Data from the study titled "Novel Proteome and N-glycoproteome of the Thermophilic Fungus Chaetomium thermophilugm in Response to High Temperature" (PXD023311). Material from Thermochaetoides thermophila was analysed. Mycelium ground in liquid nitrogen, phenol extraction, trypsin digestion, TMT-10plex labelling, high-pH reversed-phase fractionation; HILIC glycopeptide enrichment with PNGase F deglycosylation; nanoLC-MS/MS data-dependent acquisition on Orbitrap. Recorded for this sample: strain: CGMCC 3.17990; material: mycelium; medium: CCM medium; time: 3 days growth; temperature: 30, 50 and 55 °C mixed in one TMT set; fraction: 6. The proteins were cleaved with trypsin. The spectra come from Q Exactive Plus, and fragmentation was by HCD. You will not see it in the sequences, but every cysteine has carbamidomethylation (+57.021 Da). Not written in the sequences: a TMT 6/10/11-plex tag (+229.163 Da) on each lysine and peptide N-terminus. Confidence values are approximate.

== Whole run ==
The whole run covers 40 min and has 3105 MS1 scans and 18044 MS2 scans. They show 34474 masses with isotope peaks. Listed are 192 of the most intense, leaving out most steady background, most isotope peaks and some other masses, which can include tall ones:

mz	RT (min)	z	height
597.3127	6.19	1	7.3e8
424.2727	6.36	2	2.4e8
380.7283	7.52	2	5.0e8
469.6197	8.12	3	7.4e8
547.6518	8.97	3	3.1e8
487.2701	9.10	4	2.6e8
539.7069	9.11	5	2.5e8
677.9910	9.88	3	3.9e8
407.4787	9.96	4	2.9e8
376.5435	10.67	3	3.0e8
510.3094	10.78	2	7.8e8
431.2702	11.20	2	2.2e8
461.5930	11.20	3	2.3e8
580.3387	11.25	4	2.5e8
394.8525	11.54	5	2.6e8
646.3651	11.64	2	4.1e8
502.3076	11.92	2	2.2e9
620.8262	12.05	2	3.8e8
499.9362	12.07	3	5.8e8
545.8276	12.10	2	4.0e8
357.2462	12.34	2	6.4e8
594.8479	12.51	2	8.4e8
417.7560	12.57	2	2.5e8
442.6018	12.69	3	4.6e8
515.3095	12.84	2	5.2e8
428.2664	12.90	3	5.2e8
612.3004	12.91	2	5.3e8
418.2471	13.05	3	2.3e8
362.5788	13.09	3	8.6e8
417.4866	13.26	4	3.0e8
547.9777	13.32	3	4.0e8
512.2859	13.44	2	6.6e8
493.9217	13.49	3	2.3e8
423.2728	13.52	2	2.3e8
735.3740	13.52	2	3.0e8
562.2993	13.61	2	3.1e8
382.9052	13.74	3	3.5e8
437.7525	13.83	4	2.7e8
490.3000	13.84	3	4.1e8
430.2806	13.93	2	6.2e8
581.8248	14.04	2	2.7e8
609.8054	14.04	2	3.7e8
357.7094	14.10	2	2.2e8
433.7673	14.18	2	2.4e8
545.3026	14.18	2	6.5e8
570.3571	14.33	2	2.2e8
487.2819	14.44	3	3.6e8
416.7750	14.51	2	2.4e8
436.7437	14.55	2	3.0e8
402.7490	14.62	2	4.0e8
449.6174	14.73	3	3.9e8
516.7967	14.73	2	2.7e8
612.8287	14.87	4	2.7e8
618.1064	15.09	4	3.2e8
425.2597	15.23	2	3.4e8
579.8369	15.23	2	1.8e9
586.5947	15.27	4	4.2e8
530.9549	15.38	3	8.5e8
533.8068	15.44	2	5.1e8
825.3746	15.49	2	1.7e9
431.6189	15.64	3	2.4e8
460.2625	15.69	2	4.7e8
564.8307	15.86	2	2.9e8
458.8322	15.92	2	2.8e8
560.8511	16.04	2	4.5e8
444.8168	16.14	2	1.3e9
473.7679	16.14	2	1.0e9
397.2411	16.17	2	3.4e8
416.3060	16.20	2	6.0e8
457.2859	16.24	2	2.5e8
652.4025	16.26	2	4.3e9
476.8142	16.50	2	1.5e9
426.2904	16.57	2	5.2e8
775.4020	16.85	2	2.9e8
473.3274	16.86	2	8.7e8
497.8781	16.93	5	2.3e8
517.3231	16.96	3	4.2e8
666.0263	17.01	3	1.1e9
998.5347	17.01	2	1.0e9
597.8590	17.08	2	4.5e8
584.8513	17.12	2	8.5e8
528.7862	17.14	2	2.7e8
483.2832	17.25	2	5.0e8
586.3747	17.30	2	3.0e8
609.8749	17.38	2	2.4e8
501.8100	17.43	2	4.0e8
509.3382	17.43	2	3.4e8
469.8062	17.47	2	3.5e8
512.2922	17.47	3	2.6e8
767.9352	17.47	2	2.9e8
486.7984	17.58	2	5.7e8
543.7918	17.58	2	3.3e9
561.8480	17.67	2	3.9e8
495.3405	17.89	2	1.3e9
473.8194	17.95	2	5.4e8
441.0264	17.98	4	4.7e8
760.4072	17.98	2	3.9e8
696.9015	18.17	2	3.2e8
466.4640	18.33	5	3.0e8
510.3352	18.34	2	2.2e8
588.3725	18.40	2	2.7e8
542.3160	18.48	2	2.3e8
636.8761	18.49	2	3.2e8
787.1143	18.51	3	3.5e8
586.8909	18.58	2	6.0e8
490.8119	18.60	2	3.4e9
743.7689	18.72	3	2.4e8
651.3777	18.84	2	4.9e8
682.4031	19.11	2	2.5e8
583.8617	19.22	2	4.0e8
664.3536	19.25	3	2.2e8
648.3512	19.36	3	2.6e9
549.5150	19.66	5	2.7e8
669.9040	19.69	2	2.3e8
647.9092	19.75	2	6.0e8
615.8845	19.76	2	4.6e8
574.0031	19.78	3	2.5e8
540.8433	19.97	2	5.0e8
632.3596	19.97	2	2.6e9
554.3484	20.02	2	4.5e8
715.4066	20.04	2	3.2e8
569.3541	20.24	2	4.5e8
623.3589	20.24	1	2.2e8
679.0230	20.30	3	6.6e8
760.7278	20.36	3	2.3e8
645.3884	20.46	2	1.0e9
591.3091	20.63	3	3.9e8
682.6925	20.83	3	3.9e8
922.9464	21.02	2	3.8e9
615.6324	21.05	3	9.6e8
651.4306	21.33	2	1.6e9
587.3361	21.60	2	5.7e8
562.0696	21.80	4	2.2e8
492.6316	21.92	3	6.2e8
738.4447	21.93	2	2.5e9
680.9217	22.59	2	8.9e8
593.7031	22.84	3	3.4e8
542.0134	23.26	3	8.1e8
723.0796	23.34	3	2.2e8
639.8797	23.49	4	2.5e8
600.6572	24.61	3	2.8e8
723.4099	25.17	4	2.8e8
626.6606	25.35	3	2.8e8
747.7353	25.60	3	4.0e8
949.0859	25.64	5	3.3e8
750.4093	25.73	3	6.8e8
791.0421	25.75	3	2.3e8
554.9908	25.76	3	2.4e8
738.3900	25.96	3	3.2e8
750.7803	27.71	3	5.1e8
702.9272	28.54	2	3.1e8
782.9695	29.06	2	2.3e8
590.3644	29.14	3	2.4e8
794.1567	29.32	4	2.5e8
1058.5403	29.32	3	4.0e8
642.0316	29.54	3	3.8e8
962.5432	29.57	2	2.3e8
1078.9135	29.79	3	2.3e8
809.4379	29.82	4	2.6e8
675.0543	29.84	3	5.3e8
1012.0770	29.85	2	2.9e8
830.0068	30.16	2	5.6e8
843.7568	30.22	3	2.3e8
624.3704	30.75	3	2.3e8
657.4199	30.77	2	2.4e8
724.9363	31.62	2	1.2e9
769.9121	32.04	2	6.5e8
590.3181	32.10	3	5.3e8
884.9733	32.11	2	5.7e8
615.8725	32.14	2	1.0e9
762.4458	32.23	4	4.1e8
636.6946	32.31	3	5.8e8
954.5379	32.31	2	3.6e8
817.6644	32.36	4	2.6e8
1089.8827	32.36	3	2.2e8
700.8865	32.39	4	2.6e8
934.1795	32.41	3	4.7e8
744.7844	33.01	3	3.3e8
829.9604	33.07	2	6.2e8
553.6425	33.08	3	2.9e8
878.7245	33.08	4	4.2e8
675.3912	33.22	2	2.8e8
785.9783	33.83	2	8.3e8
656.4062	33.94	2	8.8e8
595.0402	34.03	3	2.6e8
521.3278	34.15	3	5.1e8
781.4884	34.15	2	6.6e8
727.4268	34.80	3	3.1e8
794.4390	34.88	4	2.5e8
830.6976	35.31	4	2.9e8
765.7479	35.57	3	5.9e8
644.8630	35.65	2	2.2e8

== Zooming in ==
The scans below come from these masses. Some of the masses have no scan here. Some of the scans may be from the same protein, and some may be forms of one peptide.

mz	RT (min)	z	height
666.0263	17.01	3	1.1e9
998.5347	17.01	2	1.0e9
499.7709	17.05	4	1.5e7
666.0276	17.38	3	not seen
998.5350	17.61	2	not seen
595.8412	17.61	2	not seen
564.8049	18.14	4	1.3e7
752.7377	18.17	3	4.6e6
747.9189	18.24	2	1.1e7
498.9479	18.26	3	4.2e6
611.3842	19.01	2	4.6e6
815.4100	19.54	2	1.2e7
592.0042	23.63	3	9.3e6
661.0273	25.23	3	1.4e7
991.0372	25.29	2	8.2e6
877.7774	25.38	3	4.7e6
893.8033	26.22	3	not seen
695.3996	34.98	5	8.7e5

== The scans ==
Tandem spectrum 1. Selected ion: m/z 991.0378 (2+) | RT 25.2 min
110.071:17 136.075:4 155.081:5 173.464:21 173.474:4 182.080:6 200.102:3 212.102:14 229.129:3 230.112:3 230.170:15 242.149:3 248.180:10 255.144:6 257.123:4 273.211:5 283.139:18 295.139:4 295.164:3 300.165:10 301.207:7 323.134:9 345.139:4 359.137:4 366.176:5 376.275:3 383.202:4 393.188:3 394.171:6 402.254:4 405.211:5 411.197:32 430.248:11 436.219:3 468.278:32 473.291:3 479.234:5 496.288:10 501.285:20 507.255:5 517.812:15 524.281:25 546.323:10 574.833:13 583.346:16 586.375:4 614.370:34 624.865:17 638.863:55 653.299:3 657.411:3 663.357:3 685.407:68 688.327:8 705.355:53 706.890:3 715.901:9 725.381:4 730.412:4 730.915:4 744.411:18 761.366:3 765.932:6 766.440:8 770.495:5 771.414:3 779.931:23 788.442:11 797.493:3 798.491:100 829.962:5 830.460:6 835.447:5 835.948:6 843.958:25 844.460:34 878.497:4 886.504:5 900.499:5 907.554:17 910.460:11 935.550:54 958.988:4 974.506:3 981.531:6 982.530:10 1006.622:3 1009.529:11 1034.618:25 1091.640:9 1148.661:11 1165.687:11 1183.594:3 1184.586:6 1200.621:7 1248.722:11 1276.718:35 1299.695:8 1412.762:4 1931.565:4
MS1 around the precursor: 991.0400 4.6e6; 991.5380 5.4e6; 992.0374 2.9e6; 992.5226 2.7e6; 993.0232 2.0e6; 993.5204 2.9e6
Leading candidate: AEAIALHVGGQPGGAQLY
Posterior probability: 99%
Runners-up: none
Ions assigned: [(182.080, "y1"), (295.164, "y2"), (705.355, "y7"), (1183.594, "y12"), (301.207, "b1"), (430.248, "b2"), (501.285, "b3"), (614.370, "b4"), (685.407, "b5"), (798.491, "b6"), (935.550, "b7"), (1034.618, "b8"), (1091.640, "b9"), (546.323, "b9^2"), (1148.661, "b10"), (574.833, "b10^2"), (1276.718, "b11"), (638.863, "b11^2"), (715.901, "b13^2"), (744.411, "b14^2"), (779.931, "b15^2"), (843.958, "b16^2"), (900.499, "b17^2"), (405.211, "y3-18"), (688.327, "y7-17"), (706.890, "b13-18^2"), (771.414, "b15-17^2"), (835.447, "b16-17^2"), (273.211, "a1"), (402.254, "a2"), (473.291, "a3"), (586.375, "a4"), (657.411, "a5"), (770.495, "a6"), (907.554, "a7"), (1006.622, "a8"), (1248.722, "a11"), (982.530, "precursor-17^2"), (155.081, "int. PG"), (200.102, "int. AQ"), (212.102, "int. PGG"), (242.149, "int. QL"), (257.123, "int. GAQ"), (283.139, "int. GQP"), (411.197, "int. PGGAQ"), (524.281, "int. PGGAQL"), (110.071, "Imm-H"), (136.075, "Imm-Y"), (230.170, "whole tag"), (835.948, "b16-17^2 13C"), (844.460, "b16^2 13C")]

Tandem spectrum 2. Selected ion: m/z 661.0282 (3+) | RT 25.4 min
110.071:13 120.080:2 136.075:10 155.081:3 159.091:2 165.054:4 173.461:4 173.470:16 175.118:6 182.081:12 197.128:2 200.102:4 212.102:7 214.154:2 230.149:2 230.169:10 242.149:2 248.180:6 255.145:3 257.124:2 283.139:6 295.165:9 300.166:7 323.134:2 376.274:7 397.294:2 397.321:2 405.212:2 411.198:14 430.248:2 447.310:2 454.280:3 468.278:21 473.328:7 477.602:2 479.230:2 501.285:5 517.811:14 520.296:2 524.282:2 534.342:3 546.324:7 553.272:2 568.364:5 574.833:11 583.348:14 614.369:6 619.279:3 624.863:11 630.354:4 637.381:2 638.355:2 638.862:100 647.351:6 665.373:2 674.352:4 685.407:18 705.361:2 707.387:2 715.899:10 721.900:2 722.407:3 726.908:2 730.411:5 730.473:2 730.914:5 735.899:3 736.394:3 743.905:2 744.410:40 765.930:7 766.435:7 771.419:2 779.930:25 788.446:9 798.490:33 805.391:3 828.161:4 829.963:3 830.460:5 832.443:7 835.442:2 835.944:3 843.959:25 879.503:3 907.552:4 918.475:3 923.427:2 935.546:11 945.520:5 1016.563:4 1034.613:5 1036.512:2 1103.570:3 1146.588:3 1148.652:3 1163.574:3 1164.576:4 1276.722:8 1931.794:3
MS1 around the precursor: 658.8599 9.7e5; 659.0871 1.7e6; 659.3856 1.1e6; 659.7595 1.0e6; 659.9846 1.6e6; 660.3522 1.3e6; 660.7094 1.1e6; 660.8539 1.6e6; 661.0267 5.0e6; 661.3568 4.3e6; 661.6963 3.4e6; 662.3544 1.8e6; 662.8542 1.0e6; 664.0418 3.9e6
The same neutral mass as scan 1, in a different charge state and at about the same time. Recurring here: scan 1's b11^2, b13^2, b14^2, b15^2, b16^2, y1, y2 and y7.
Leading candidate: AEAIALHVGGQPGGAQLY
Posterior probability: 99%
Runners-up: none
Ions assigned: [(182.081, "y1"), (295.165, "y2"), (705.361, "y7"), (430.248, "b2"), (501.285, "b3"), (614.369, "b4"), (685.407, "b5"), (798.490, "b6"), (935.546, "b7"), (468.278, "b7^2"), (1034.613, "b8"), (517.811, "b8^2"), (546.324, "b9^2"), (1148.652, "b10"), (574.833, "b10^2"), (1276.722, "b11"), (638.862, "b11^2"), (715.899, "b13^2"), (744.410, "b14^2"), (779.930, "b15^2"), (843.959, "b16^2"), (405.212, "y3-18"), (630.354, "b11-17^2"), (707.387, "b13-17^2"), (735.899, "b14-17^2"), (771.419, "b15-17^2"), (835.442, "b16-17^2"), (907.552, "a7"), (155.081, "int. PG"), (200.102, "int. AQ"), (212.102, "int. PGG"), (214.154, "int. QL-28"), (242.149, "int. QL"), (257.124, "int. GAQ"), (283.139, "int. GQP"), (411.198, "int. PGGAQ"), (524.282, "int. PGGAQL"), (110.071, "Imm-H"), (136.075, "Imm-Y"), (230.169, "whole tag"), (736.394, "b14-17^2 13C"), (835.944, "b16-17^2 13C")]

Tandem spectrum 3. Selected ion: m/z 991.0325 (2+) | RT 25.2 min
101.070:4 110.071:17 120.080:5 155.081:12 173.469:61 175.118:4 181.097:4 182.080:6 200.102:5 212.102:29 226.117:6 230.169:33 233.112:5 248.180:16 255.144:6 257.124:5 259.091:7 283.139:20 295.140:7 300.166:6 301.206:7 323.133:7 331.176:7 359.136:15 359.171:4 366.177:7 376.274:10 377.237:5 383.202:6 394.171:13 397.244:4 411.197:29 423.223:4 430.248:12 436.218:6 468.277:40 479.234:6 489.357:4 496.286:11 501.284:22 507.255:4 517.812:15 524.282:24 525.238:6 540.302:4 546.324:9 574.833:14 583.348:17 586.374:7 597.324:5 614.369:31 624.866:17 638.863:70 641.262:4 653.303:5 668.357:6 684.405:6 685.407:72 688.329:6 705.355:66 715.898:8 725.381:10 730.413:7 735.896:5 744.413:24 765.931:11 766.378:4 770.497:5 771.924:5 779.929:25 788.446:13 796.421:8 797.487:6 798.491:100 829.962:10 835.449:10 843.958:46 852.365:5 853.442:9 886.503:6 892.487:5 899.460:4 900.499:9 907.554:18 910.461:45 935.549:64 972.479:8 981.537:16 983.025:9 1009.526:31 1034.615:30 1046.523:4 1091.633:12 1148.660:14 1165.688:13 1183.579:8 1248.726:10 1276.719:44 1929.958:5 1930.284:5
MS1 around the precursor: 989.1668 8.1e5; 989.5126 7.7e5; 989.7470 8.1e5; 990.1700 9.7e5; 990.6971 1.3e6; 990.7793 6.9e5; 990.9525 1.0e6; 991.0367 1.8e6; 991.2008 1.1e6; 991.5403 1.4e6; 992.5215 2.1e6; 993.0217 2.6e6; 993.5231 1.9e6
The same precursor as scan 1 and at about the same time. Shared peaks include scan 1's b13^2, b14^2, b15^2, b16^2, b17^2, y1, y7 and y12.
Leading candidate: AEAIALHVGGQPGGAQLY
Posterior probability: 99%
Runners-up: none
Ions assigned: [(182.080, "y1"), (423.223, "y3"), (705.355, "y7"), (1046.523, "y11"), (1183.579, "y12"), (301.206, "b1"), (430.248, "b2"), (501.284, "b3"), (614.369, "b4"), (685.407, "b5"), (798.491, "b6"), (935.549, "b7"), (1034.615, "b8"), (1091.633, "b9"), (546.324, "b9^2"), (1148.660, "b10"), (574.833, "b10^2"), (1276.719, "b11"), (638.863, "b11^2"), (715.898, "b13^2"), (744.413, "b14^2"), (779.929, "b15^2"), (843.958, "b16^2"), (900.499, "b17^2"), (688.329, "y7-17"), (735.896, "b14-17^2"), (835.449, "b16-17^2"), (586.374, "a4"), (770.497, "a6"), (907.554, "a7"), (1248.726, "a11"), (155.081, "int. PG"), (200.102, "int. AQ"), (212.102, "int. PGG"), (226.117, "int. QP"), (257.124, "int. GAQ"), (283.139, "int. GQP"), (411.197, "int. PGGAQ"), (524.282, "int. PGGAQL"), (101.070, "Imm-Q"), (110.071, "Imm-H"), (230.169, "whole tag")]

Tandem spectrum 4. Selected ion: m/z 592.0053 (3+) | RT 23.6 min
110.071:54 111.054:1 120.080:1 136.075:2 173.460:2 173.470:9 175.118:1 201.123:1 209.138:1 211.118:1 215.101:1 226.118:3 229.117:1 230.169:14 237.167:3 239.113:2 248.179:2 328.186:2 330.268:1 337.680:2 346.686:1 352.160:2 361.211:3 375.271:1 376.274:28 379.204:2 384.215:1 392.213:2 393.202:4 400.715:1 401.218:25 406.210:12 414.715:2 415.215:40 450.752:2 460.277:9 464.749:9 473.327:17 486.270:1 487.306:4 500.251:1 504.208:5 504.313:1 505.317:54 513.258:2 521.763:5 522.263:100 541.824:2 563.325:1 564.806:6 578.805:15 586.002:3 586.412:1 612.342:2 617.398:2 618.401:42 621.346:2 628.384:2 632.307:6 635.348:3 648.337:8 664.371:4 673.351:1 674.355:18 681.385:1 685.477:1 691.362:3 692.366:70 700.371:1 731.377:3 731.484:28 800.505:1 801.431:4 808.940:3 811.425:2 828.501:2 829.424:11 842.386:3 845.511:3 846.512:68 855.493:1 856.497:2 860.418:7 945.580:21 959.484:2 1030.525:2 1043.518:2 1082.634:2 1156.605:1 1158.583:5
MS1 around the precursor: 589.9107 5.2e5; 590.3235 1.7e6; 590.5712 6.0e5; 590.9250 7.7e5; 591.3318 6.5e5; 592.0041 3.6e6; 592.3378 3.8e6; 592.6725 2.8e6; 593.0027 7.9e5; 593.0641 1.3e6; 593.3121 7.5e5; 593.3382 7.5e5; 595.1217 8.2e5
Leading candidate: MVMTHVDLIEK
Posterior probability: 99%
Runners-up: none
Ions assigned: [(376.274, "y1"), (505.317, "y2"), (618.401, "y3"), (731.484, "y4"), (846.512, "y5"), (945.580, "y6"), (1082.634, "y7"), (541.824, "y7^2"), (361.211, "b1"), (460.277, "b2"), (692.366, "b4"), (829.424, "b5"), (415.215, "b5^2"), (464.749, "b6^2"), (1043.518, "b7"), (522.263, "b7^2"), (1156.605, "b8"), (578.805, "b8^2"), (635.348, "b9^2"), (487.306, "y2-18"), (828.501, "y5-18"), (674.355, "b4-18"), (406.210, "b5-18^2"), (513.258, "b7-18^2"), (563.325, "a3"), (664.371, "a4"), (801.431, "a5"), (586.002, "precursor-18^3"), (201.123, "int. DL-28"), (211.118, "int. TH-28"), (215.101, "int. VD"), (229.117, "int. DL"), (239.113, "int. TH"), (328.186, "int. VDL"), (352.160, "int. HVD"), (110.071, "Imm-H"), (230.169, "whole tag")]

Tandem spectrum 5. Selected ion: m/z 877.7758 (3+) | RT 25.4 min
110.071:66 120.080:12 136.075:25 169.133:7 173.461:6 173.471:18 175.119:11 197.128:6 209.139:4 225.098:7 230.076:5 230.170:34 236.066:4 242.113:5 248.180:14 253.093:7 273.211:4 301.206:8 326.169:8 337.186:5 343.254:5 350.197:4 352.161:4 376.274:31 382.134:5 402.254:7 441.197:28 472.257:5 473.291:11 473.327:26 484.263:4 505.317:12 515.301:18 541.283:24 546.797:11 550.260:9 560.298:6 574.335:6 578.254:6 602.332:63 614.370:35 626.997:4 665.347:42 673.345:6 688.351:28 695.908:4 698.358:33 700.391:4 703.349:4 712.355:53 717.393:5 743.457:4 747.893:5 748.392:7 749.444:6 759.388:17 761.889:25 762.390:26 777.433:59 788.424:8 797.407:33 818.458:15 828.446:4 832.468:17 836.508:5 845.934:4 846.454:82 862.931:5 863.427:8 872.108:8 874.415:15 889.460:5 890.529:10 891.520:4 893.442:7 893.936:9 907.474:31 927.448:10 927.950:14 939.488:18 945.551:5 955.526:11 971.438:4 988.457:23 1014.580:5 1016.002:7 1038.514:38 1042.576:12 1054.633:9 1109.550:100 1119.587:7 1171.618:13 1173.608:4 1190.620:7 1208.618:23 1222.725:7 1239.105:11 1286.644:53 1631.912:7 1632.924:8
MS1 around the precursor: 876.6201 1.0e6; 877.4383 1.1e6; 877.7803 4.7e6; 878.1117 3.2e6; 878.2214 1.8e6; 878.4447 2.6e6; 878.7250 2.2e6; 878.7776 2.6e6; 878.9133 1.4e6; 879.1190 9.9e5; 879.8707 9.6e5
Leading candidate: ATAEPFPVEDHVAMEICEK
Posterior probability: 99%
Runners-up: none
Ions assigned: [(376.274, "y1"), (505.317, "y2"), (665.347, "y3"), (907.474, "y5"), (1038.514, "y6"), (1109.550, "y7"), (1208.618, "y8"), (673.345, "y9^2"), (893.442, "y13^2"), (301.206, "b1"), (402.254, "b2"), (473.291, "b3"), (602.332, "b4"), (846.454, "b6"), (1042.576, "b8"), (1171.618, "b9"), (1286.644, "b10"), (712.355, "b11^2"), (761.889, "b12^2"), (797.407, "b13^2"), (862.931, "b14^2"), (927.448, "b15^2"), (889.460, "y5-18"), (828.446, "b6-18"), (703.349, "b11-18^2"), (273.211, "a1"), (574.335, "a4"), (818.458, "a6"), (1014.580, "a8"), (872.108, "precursor-17^3"), (169.133, "int. PV-28"), (197.128, "int. PV"), (225.098, "int. DH-28"), (253.093, "int. DH"), (326.169, "int. PVE"), (352.161, "int. DHV"), (382.134, "int. EDH"), (441.197, "int. PVED"), (578.254, "int. PVEDH"), (110.071, "Imm-H"), (120.080, "Imm-F"), (230.170, "whole tag"), (762.390, "b12^2 13C"), (863.427, "b14^2 13C"), (893.936, "y13^2 13C"), (927.950, "b15^2 13C")]

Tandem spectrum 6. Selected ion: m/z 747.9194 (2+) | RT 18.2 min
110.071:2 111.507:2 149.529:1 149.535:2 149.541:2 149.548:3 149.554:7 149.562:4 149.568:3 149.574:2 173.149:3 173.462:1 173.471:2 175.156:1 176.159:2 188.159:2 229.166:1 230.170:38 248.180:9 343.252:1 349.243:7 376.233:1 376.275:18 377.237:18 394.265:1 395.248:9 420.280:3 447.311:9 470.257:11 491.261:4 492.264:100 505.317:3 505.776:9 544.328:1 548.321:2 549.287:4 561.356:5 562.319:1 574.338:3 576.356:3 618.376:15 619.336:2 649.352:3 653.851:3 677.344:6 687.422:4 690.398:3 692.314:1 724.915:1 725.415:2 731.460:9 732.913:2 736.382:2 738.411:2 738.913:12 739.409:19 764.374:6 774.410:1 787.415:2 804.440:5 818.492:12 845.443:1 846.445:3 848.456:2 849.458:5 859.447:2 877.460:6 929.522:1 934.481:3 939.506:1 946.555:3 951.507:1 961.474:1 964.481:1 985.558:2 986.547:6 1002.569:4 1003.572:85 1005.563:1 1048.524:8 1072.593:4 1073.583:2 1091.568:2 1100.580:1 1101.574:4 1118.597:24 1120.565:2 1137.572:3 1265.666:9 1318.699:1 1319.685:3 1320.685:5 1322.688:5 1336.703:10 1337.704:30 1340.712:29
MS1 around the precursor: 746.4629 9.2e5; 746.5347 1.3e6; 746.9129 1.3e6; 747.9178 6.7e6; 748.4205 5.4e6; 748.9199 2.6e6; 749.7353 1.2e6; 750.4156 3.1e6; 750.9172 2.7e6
Leading candidate: FN(deam)GQSLGNAK
Posterior probability: 99%
Runners-up: none
Ions assigned: [(376.275, "y1"), (447.311, "y2"), (561.356, "y3"), (618.376, "y4"), (731.460, "y5"), (818.492, "y6"), (946.555, "y7"), (1003.572, "y8"), (1118.597, "y9"), (377.237, "b1"), (492.264, "b2"), (549.287, "b3"), (677.344, "b4"), (764.374, "b5"), (877.460, "b6"), (934.481, "b7"), (1048.524, "b8"), (544.328, "y3-17"), (929.522, "y7-17"), (985.558, "y8-18"), (986.547, "y8-17"), (1100.580, "y9-18"), (859.447, "b6-18"), (349.243, "a1"), (649.352, "a4"), (736.382, "a5"), (738.913, "precursor-18^2"), (739.409, "precursor-17^2"), (230.170, "whole tag")]

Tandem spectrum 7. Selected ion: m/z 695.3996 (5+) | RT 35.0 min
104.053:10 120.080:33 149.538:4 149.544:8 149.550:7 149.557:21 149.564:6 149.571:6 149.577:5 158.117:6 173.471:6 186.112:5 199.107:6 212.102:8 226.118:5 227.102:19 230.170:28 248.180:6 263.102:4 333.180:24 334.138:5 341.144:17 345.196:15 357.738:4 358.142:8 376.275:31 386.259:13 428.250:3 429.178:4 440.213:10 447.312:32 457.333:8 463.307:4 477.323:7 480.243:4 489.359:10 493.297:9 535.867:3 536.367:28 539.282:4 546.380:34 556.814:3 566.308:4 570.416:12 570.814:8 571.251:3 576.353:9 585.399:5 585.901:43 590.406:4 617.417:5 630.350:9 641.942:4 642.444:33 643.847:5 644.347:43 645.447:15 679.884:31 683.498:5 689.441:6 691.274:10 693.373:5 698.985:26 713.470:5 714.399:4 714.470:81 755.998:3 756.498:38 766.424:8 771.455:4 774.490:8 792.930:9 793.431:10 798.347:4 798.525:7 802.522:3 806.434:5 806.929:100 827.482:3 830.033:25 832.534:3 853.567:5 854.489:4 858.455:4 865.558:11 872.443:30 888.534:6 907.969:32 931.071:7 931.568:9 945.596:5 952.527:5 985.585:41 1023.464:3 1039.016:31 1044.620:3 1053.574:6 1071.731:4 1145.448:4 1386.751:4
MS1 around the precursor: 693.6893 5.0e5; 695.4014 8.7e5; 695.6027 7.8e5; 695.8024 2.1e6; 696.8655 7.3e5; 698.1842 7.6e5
Leading candidate: N(deam)STGPRPSLFVPEMAFDLLVKPQIK
Posterior probability: 99%
Runners-up: none
Ions assigned: [(376.275, "y1"), (489.359, "y2"), (617.417, "y3"), (714.470, "y4"), (357.738, "y4^2"), (1071.731, "y5"), (536.367, "y5^2"), (585.901, "y6^2"), (642.444, "y7^2"), (698.985, "y8^2"), (756.498, "y9^2"), (830.033, "y10^2"), (865.558, "y11^2"), (931.071, "y12^2"), (345.196, "b1"), (570.814, "b9^2"), (644.347, "b10^2"), (1386.751, "b11"), (806.929, "b13^2"), (872.443, "b14^2"), (907.969, "b15^2"), (1039.016, "b17^2"), (199.107, "int. PE-28"), (226.118, "int. PQ"), (227.102, "int. PE"), (263.102, "int. FD"), (334.138, "int. AFD"), (358.142, "int. PEM"), (429.178, "int. PEMA"), (457.333, "int. VK"), (570.416, "int. LVK"), (683.498, "int. LLVK"), (691.274, "int. PEMAFD"), (104.053, "Imm-M"), (120.080, "Imm-F"), (230.170, "whole tag"), (931.568, "y12^2 13C")]

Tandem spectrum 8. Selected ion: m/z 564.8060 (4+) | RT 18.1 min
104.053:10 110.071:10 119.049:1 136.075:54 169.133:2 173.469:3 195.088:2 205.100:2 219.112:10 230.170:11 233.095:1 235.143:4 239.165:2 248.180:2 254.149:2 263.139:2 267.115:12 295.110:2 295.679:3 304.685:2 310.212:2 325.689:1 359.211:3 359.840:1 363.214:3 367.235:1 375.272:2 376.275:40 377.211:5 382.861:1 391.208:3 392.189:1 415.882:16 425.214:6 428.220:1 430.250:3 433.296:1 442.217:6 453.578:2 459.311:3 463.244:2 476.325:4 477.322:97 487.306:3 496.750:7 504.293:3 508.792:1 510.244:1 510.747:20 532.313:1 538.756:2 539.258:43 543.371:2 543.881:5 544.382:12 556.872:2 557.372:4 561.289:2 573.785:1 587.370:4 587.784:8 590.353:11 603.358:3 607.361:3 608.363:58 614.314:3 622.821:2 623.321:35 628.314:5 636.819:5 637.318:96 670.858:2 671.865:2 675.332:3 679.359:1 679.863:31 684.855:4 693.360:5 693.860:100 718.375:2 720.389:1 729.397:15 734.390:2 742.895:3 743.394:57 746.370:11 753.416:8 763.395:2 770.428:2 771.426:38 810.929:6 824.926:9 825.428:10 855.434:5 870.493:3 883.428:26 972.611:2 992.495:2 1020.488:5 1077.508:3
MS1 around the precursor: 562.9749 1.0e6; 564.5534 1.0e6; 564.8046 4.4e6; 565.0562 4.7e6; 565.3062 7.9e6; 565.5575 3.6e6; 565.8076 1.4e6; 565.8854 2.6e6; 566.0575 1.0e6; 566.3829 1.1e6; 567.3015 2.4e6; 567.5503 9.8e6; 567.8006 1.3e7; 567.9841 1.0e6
Leading candidate: EAMGGAHHGPVLVYMTK
Posterior probability: 99%
Runners-up: none
Ions assigned: [(376.275, "y1"), (477.322, "y2"), (239.165, "y2^2"), (608.363, "y3"), (304.685, "y3^2"), (771.426, "y4"), (870.493, "y5"), (590.353, "y8^2"), (359.211, "b1"), (430.250, "b2"), (561.289, "b3"), (675.332, "b5"), (746.370, "b6"), (883.428, "b7"), (442.217, "b7^2"), (1020.488, "b8"), (510.747, "b8^2"), (1077.508, "b9"), (539.258, "b9^2"), (359.840, "b9^3"), (587.784, "b10^2"), (392.189, "b10^3"), (637.318, "b11^2"), (425.214, "b11^3"), (693.860, "b12^2"), (743.394, "b13^2"), (824.926, "b14^2"), (459.311, "y2-18"), (295.679, "y3-18^2"), (753.416, "y4-18"), (377.211, "y4-18^2"), (628.314, "b11-18^2"), (684.855, "b12-18^2"), (734.390, "b13-18^2"), (718.375, "a6"), (855.434, "a7"), (992.495, "a8"), (195.088, "int. HG"), (205.100, "int. MT-28"), (233.095, "int. MT"), (235.143, "int. VY-28"), (254.149, "int. GPV"), (263.139, "int. VY"), (267.115, "int. YM-28"), (295.110, "int. YM"), (310.212, "int. PVL"), (367.235, "int. GPVL"), (391.208, "int. HGPV"), (104.053, "Imm-M"), (110.071, "Imm-H"), (136.075, "Imm-Y"), (230.170, "whole tag"), (825.428, "b14^2 13C")]

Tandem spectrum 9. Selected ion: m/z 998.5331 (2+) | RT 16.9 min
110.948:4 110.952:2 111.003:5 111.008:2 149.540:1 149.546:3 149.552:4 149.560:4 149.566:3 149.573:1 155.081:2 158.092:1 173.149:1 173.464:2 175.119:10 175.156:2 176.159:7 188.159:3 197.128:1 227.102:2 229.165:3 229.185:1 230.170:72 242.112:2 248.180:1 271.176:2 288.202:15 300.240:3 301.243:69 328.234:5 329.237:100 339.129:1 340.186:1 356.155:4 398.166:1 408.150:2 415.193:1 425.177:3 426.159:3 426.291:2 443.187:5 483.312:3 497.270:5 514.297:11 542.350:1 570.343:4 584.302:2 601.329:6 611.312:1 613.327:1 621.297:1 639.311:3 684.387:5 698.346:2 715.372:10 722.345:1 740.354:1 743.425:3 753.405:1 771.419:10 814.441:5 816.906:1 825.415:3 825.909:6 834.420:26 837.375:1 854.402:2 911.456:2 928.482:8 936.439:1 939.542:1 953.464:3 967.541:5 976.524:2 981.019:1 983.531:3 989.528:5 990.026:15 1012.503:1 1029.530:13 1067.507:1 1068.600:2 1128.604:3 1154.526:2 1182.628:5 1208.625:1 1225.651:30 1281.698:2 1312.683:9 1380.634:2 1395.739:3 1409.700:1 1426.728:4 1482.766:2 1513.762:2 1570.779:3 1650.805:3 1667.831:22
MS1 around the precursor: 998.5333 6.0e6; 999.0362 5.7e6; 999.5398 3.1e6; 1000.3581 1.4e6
Leading candidate: VPGSNSPVTNVNSPEIR
Posterior probability: 99%
Runners-up: none
Ions assigned: [(175.119, "y1"), (288.202, "y2"), (514.297, "y4"), (601.329, "y5"), (715.372, "y6"), (814.441, "y7"), (928.482, "y8"), (1029.530, "y9"), (1128.604, "y10"), (1225.651, "y11"), (613.327, "y11^2"), (1312.683, "y12"), (1426.728, "y13"), (1513.762, "y14"), (1570.779, "y15"), (1667.831, "y16"), (834.420, "y16^2"), (329.237, "b1"), (426.291, "b2"), (483.312, "b3"), (570.343, "b4"), (684.387, "b5"), (771.419, "b6"), (967.541, "b8"), (1182.628, "b10"), (1281.698, "b11"), (1395.739, "b12"), (1482.766, "b13"), (158.092, "y1-17"), (271.176, "y2-17"), (497.270, "y4-17"), (584.302, "y5-17"), (698.346, "y6-17"), (911.456, "y8-17"), (1012.503, "y9-17"), (1208.625, "y11-17"), (1409.700, "y13-17"), (1650.805, "y16-17"), (825.415, "y16-18^2"), (825.909, "y16-17^2"), (753.405, "b6-18"), (301.243, "a1"), (542.350, "a4"), (743.425, "a6"), (939.542, "a8"), (989.528, "precursor-18^2"), (990.026, "precursor-17^2"), (155.081, "int. PG"), (197.128, "int. PV"), (227.102, "int. PE"), (242.112, "int. PGS"), (340.186, "int. PEI"), (356.155, "int. PGSN"), (415.193, "int. NVNS"), (443.187, "int. PGSNS"), (230.170, "whole tag")]

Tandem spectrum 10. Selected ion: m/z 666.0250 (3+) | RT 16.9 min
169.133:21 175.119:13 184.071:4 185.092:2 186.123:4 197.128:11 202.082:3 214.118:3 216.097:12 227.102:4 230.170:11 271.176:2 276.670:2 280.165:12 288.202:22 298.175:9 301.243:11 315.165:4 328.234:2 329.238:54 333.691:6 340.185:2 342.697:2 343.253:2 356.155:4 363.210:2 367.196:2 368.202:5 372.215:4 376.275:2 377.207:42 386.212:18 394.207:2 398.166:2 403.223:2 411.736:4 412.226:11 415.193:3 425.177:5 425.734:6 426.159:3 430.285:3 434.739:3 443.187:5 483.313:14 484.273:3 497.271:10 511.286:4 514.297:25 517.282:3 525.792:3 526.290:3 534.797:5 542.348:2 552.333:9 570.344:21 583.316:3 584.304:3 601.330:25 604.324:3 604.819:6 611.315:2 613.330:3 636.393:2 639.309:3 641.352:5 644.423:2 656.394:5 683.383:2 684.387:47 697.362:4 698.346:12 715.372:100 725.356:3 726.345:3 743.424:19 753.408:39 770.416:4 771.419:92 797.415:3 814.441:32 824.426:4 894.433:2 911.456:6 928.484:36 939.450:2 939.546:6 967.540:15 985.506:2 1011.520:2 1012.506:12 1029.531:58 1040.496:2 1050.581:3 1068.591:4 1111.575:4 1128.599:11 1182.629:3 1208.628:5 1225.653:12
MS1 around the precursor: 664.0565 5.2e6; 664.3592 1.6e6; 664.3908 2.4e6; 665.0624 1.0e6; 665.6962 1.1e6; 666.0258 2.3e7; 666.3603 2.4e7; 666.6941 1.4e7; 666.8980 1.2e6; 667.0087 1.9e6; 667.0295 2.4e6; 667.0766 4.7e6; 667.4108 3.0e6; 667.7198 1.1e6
The same neutral mass as scan 9, in a different charge state and at about the same time. Shared peaks include that scan's y5, y6, y7, y8, y9, y10, y11 and y11^2.
Leading candidate: VPGSNSPVTNVNSPEIR
Posterior probability: 99%
Runners-up: none
Ions assigned: [(175.119, "y1"), (288.202, "y2"), (514.297, "y4"), (601.330, "y5"), (715.372, "y6"), (814.441, "y7"), (928.484, "y8"), (1029.531, "y9"), (1128.599, "y10"), (1225.653, "y11"), (613.330, "y11^2"), (329.238, "b1"), (483.313, "b3"), (570.344, "b4"), (684.387, "b5"), (771.419, "b6"), (967.540, "b8"), (1068.591, "b9"), (1182.629, "b10"), (271.176, "y2-17"), (497.271, "y4-17"), (583.316, "y5-18"), (584.304, "y5-17"), (697.362, "y6-18"), (698.346, "y6-17"), (797.415, "y7-17"), (911.456, "y8-17"), (1011.520, "y9-18"), (1012.506, "y9-17"), (1111.575, "y10-17"), (1208.628, "y11-17"), (604.324, "y11-18^2"), (604.819, "y11-17^2"), (552.333, "b4-18"), (753.408, "b6-18"), (1050.581, "b9-18"), (301.243, "a1"), (542.348, "a4"), (656.394, "a5"), (743.424, "a6"), (939.546, "a8"), (169.133, "int. PV-28"), (184.071, "int. SN-18"), (185.092, "int. SP"), (186.123, "int. NV-28"), (197.128, "int. PV"), (202.082, "int. SN"), (214.118, "int. NV"), (216.097, "int. TN"), (227.102, "int. PE"), (280.165, "int. PVT-18"), (298.175, "int. PVT"), (315.165, "int. VTN"), (340.185, "int. PEI"), (356.155, "int. PGSN"), (415.193, "int. NVNS"), (443.187, "int. PGSNS"), (511.286, "int. PVTNV"), (230.170, "whole tag")]

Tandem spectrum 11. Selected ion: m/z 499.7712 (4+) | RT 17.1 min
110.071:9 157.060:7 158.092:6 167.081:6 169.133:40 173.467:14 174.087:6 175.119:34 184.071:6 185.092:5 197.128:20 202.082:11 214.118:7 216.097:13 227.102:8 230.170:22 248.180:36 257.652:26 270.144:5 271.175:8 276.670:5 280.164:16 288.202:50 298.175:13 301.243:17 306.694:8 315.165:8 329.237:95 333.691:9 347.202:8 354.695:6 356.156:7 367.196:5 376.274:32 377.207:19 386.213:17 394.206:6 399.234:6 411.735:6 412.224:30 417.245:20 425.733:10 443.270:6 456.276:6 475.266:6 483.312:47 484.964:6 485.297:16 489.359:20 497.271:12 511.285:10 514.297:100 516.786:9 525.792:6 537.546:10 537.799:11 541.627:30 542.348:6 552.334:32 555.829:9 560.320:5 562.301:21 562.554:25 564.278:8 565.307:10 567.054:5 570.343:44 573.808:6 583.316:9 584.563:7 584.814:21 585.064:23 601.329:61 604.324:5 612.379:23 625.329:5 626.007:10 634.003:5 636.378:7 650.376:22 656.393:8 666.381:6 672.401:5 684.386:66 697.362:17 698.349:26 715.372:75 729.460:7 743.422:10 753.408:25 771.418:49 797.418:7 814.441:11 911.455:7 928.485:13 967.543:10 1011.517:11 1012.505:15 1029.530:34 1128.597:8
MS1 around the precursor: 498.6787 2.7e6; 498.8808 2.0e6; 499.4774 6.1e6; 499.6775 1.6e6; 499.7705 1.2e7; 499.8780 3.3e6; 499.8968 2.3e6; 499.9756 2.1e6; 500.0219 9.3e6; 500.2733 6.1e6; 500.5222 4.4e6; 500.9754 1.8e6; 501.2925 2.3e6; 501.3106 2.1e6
Same neutral mass as scan 10, at another charge and at about the same time. Recurring here: scan 10's y2, y4, y5, y6, y7, y8, y9 and y10.
Leading candidate: VPGSNSPVTNVNSPEIR
Posterior probability: 99%
Runners-up: none
Ions assigned: [(175.119, "y1"), (288.202, "y2"), (417.245, "y3"), (514.297, "y4"), (257.652, "y4^2"), (601.329, "y5"), (715.372, "y6"), (814.441, "y7"), (928.485, "y8"), (1029.530, "y9"), (1128.597, "y10"), (329.237, "b1"), (483.312, "b3"), (570.343, "b4"), (684.386, "b5"), (771.418, "b6"), (967.543, "b8"), (158.092, "y1-17"), (271.175, "y2-17"), (399.234, "y3-18"), (497.271, "y4-17"), (583.316, "y5-18"), (697.362, "y6-18"), (698.349, "y6-17"), (797.418, "y7-17"), (911.455, "y8-17"), (1011.517, "y9-18"), (1012.505, "y9-17"), (604.324, "y11-18^2"), (552.334, "b4-18"), (666.381, "b5-18"), (753.408, "b6-18"), (301.243, "a1"), (542.348, "a4"), (656.393, "a5"), (743.422, "a6"), (167.081, "int. SP-18"), (169.133, "int. PV-28"), (174.087, "int. SN-28"), (184.071, "int. SN-18"), (185.092, "int. SP"), (197.128, "int. PV"), (202.082, "int. SN"), (214.118, "int. NV"), (216.097, "int. TN"), (227.102, "int. PE"), (280.164, "int. PVT-18"), (298.175, "int. PVT"), (315.165, "int. VTN"), (356.156, "int. PGSN"), (511.285, "int. PVTNV"), (625.329, "int. PVTNVN"), (230.170, "whole tag")]

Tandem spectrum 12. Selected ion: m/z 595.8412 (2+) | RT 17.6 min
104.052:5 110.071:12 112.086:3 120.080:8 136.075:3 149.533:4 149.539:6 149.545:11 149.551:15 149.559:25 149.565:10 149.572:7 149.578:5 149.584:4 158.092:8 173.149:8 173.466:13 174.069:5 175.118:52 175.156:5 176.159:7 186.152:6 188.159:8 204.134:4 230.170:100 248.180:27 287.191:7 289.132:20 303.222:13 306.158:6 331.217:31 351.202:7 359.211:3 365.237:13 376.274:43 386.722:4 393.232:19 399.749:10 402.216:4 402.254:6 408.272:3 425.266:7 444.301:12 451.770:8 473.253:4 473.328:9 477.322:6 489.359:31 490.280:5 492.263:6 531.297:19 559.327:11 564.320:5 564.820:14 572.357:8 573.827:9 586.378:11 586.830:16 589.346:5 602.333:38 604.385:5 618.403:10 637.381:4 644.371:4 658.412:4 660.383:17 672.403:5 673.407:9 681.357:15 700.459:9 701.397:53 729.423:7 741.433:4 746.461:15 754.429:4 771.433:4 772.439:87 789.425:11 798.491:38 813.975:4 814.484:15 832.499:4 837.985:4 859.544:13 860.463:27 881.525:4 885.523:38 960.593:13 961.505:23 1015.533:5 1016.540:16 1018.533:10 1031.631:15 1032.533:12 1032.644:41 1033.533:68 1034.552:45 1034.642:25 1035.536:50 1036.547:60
Leading candidate: TAEAVAIMR
Posterior probability: 99%
Runners-up: none
Ions assigned: [(175.118, "y1"), (306.158, "y2"), (490.280, "y4"), (589.346, "y5"), (660.383, "y6"), (789.425, "y7"), (860.463, "y8"), (331.217, "b1"), (402.254, "b2"), (531.297, "b3"), (602.333, "b4"), (701.397, "b5"), (772.439, "b6"), (885.523, "b7"), (158.092, "y1-17"), (289.132, "y2-17"), (402.216, "y3-17"), (473.253, "y4-17"), (754.429, "b6-18"), (303.222, "a1"), (673.407, "a5"), (586.830, "precursor-18^2"), (104.052, "Imm-M"), (112.086, "Imm-R-17"), (230.170, "whole tag")]

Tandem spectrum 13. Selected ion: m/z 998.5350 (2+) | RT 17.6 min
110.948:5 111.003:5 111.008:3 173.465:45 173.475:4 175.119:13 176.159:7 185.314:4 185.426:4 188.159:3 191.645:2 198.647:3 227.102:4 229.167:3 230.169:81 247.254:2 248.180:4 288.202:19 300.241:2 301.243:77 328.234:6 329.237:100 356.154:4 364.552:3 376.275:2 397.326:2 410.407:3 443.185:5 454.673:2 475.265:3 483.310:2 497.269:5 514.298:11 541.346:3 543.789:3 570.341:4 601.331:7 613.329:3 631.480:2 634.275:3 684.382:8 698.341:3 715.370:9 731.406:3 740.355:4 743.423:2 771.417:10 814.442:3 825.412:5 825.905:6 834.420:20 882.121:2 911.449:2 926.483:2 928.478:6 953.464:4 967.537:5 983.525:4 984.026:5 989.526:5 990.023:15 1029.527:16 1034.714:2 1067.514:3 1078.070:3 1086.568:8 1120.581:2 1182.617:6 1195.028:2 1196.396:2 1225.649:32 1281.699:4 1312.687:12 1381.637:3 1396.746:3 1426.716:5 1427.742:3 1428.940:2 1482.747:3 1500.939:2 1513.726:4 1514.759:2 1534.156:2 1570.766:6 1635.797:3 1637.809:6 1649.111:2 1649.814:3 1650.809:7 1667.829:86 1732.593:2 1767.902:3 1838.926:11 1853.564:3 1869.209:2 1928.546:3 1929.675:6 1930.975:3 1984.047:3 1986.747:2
The same neutral mass as scan 11, in a different charge state. The peaks in common include that scan's y1, y2, y4, y5, y6, y7, y8 and y9.
Leading candidate: VPGSNSPVTNVNSPEIR
Posterior probability: 99%
Runners-up: none
Ions assigned: [(175.119, "y1"), (288.202, "y2"), (514.298, "y4"), (601.331, "y5"), (715.370, "y6"), (814.442, "y7"), (928.478, "y8"), (1029.527, "y9"), (1225.649, "y11"), (613.329, "y11^2"), (1312.687, "y12"), (1426.716, "y13"), (1570.766, "y15"), (1667.829, "y16"), (834.420, "y16^2"), (329.237, "b1"), (483.310, "b3"), (570.341, "b4"), (684.382, "b5"), (771.417, "b6"), (967.537, "b8"), (1182.617, "b10"), (1281.699, "b11"), (1482.747, "b13"), (497.269, "y4-17"), (698.341, "y6-17"), (911.449, "y8-17"), (1649.814, "y16-18"), (1650.809, "y16-17"), (825.412, "y16-18^2"), (825.905, "y16-17^2"), (301.243, "a1"), (743.423, "a6"), (989.526, "precursor-18^2"), (990.023, "precursor-17^2"), (227.102, "int. PE"), (356.154, "int. PGSN"), (443.185, "int. PGSNS"), (230.169, "whole tag")]

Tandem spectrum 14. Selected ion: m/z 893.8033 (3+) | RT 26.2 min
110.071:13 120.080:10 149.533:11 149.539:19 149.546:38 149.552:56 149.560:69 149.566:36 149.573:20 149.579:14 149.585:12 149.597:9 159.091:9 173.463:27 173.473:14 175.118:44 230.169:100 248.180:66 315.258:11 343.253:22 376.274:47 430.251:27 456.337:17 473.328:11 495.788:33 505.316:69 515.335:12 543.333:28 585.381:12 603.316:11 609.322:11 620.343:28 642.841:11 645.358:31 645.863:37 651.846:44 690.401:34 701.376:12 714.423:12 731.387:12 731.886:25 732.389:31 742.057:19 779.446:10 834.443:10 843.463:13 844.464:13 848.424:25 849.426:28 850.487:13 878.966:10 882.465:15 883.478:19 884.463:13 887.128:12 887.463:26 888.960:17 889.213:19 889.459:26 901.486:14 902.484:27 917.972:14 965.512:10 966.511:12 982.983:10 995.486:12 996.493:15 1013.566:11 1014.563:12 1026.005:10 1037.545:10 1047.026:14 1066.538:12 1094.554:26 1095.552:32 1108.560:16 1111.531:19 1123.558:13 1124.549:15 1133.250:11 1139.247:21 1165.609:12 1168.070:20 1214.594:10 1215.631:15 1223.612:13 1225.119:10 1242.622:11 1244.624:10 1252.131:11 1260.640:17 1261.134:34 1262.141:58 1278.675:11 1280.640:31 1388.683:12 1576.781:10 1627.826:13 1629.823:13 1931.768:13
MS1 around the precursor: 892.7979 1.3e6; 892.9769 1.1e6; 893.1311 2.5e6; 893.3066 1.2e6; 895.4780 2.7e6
Leading candidate: LIEEEGLSDGDALDQLGCKR selected as M+3
Posterior probability: 99%
Runners-up: none
Ions assigned: [(175.118, "y1"), (495.788, "y6^2"), (645.358, "y9^2"), (731.387, "y11^2"), (1576.781, "y12"), (888.960, "y14^2"), (343.253, "b1"), (456.337, "b2"), (585.381, "b3"), (714.423, "b4"), (843.463, "b5"), (1013.566, "b7"), (1215.631, "b9"), (732.389, "y4-17"), (882.465, "b6-18"), (1242.622, "b19-18^2"), (315.258, "a1"), (887.128, "precursor-17^3"), (230.169, "whole tag"), (645.863, "y9^2 13C"), (731.886, "y11^2 13C"), (844.464, "b5 13C"), (887.463, "precursor-17^3 13C"), (889.459, "y14^2 13C"), (1014.563, "b7 13C")]

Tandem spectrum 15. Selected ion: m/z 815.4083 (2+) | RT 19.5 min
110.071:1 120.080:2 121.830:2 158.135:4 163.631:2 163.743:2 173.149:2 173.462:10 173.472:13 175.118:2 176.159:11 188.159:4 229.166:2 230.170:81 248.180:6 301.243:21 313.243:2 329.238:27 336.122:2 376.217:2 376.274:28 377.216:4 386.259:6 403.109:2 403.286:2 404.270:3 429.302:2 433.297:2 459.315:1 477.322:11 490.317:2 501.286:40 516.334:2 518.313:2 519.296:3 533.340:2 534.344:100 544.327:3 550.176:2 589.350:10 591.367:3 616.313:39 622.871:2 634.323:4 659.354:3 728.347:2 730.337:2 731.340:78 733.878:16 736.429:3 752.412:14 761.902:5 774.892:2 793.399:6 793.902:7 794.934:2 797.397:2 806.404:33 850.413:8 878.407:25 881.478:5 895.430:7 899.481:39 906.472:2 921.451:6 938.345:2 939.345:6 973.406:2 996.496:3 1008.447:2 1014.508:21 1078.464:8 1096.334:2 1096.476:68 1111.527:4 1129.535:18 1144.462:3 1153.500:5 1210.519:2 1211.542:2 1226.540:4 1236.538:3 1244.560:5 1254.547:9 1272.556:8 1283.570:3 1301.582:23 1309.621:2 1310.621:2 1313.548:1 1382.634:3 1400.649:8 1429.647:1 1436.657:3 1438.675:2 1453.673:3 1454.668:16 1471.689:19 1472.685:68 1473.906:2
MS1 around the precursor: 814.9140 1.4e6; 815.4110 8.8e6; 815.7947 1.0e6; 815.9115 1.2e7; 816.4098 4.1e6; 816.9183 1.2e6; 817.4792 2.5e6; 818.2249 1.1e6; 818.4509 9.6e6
Leading candidate: VGDDDFW(diox)GTK
Posterior probability: 90%
Runners-up: none
Ions assigned: [(376.274, "y1"), (477.322, "y2"), (534.344, "y3"), (752.412, "y4"), (899.481, "y5"), (1014.508, "y6"), (1129.535, "y7"), (1244.560, "y8"), (1301.582, "y9"), (329.238, "b1"), (386.259, "b2"), (501.286, "b3"), (616.313, "b4"), (731.340, "b5"), (878.407, "b6"), (1096.476, "b7"), (1153.500, "b8"), (1254.547, "b9"), (459.315, "y2-18"), (516.334, "y3-18"), (881.478, "y5-18"), (996.496, "y6-18"), (1111.527, "y7-18"), (1226.540, "y8-18"), (1283.570, "y9-18"), (1078.464, "b7-18"), (1236.538, "b9-18"), (301.243, "a1"), (850.413, "a6"), (806.404, "precursor-18^2"), (403.109, "int. GDDD"), (120.080, "Imm-F"), (230.170, "whole tag")]

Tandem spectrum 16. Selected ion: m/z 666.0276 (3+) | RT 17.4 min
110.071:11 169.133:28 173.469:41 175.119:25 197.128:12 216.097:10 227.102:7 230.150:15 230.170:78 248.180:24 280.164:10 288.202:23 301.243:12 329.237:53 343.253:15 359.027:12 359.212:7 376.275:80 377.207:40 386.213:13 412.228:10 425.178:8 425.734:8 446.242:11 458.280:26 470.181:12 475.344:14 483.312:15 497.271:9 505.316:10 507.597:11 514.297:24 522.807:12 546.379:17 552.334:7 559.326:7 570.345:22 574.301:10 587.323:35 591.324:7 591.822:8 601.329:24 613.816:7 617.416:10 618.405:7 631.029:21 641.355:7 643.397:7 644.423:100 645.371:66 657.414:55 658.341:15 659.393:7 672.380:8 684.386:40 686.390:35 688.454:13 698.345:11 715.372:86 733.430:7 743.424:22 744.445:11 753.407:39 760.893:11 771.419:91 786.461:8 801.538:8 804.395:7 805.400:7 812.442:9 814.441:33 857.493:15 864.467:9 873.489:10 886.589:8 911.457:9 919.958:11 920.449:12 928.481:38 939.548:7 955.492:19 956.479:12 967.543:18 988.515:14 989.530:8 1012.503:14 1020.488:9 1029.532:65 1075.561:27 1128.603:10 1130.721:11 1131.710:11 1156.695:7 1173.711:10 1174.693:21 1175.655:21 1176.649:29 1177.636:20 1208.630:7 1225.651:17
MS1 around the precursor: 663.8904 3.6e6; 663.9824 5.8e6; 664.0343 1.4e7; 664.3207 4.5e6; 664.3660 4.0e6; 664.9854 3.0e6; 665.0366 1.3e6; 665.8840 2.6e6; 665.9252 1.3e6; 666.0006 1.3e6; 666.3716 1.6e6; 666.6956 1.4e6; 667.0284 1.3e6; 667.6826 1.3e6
The same neutral mass as scan 11, in a different charge state and at about the same time. Shared peaks include that scan's y2, y4, y5, y6, y7, y8, y9 and y10.
Leading candidate: VPGSNSPVTNVNSPEIR
Posterior probability: 99%
Runners-up: none
Ions assigned: [(175.119, "y1"), (288.202, "y2"), (514.297, "y4"), (601.329, "y5"), (715.372, "y6"), (814.441, "y7"), (928.481, "y8"), (1029.532, "y9"), (1128.603, "y10"), (1225.651, "y11"), (329.237, "b1"), (483.312, "b3"), (570.345, "b4"), (684.386, "b5"), (771.419, "b6"), (967.543, "b8"), (497.271, "y4-17"), (698.345, "y6-17"), (911.457, "y8-17"), (1012.503, "y9-17"), (1208.630, "y11-17"), (552.334, "b4-18"), (753.407, "b6-18"), (301.243, "a1"), (743.424, "a6"), (939.548, "a8"), (230.170, "whole tag")]

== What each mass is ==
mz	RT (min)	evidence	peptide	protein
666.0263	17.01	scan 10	VPGSNSPVTNVNSPEIR	lytic cellulose monooxygenase (C4-dehydrogenating) (G0S408)
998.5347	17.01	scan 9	VPGSNSPVTNVNSPEIR	lytic cellulose monooxygenase (C4-dehydrogenating) (G0S408)
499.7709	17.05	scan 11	VPGSNSPVTNVNSPEIR	lytic cellulose monooxygenase (C4-dehydrogenating) (G0S408)
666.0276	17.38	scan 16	VPGSNSPVTNVNSPEIR	lytic cellulose monooxygenase (C4-dehydrogenating) (G0S408)
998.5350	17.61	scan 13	VPGSNSPVTNVNSPEIR	lytic cellulose monooxygenase (C4-dehydrogenating) (G0S408)
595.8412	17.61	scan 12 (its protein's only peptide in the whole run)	TAEAVAIMR	GTP-binding protein (G0SH91) (rests on one peptide)
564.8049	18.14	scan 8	EAMGGAHHGPVLVYMTK	lytic cellulose monooxygenase (C4-dehydrogenating) (G0S408)
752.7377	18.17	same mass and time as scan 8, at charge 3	EAMGGAHHGPVLVYMTK	lytic cellulose monooxygenase (C4-dehydrogenating) (G0S408)
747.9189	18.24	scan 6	FN(deam)GQSLGNAK	dynamin GTPase (G0SER5)
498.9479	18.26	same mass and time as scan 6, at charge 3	FN(deam)GQSLGNAK	dynamin GTPase (G0SER5)
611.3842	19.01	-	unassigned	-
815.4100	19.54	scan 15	VGDDDFW(diox)GTK	lytic cellulose monooxygenase (C4-dehydrogenating) (G0S408)
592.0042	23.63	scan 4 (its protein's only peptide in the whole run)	MVMTHVDLIEK	DNA-directed RNA polymerases I, II, and III subunit RPABC5 (G0SCS7) (rests on one peptide)
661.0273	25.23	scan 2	AEAIALHVGGQPGGAQLY	lytic cellulose monooxygenase (C4-dehydrogenating) (G0S408)
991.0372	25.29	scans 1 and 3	AEAIALHVGGQPGGAQLY	lytic cellulose monooxygenase (C4-dehydrogenating) (G0S408)
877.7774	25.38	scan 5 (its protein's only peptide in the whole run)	ATAEPFPVEDHVAMEICEK	Aminotransferase-like protein (G0S642) (rests on one peptide)
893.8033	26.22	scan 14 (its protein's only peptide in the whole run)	LIEEEGLSDGDALDQLGCKR selected as M+3	DNA-directed RNA polymerases I, II, and III subunit RPABC5 (G0SCS7) (rests on one peptide)
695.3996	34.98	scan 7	N(deam)STGPRPSLFVPEMAFDLLVKPQIK	dynamin GTPase (G0SER5)

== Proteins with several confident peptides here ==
- Scans 1, 2, 3, 8, 9, 10, 11, 13, 15 and 16: 4 peptides of lytic cellulose monooxygenase (C4-dehydrogenating) (CTHT_0022130, G0S408, Chaetomium thermophilum). These scans cover residues 40-56, 92-108, 137-146 and 172-189 of its 322 residues.
- Scans 4 and 14: 2 peptides of DNA-directed RNA polymerases I, II, and III subunit RPABC5 (CTHT_0058280, G0SCS7, Chaetomium thermophilum). These scans cover residues 24-43 and 49-59 of its 89 residues.
- Scans 6 and 7: 2 peptides of dynamin GTPase (CTHT_0059440, G0SER5, Chaetomium thermophilum). These scans cover residues 399-423 and 602-611 of its 788 residues.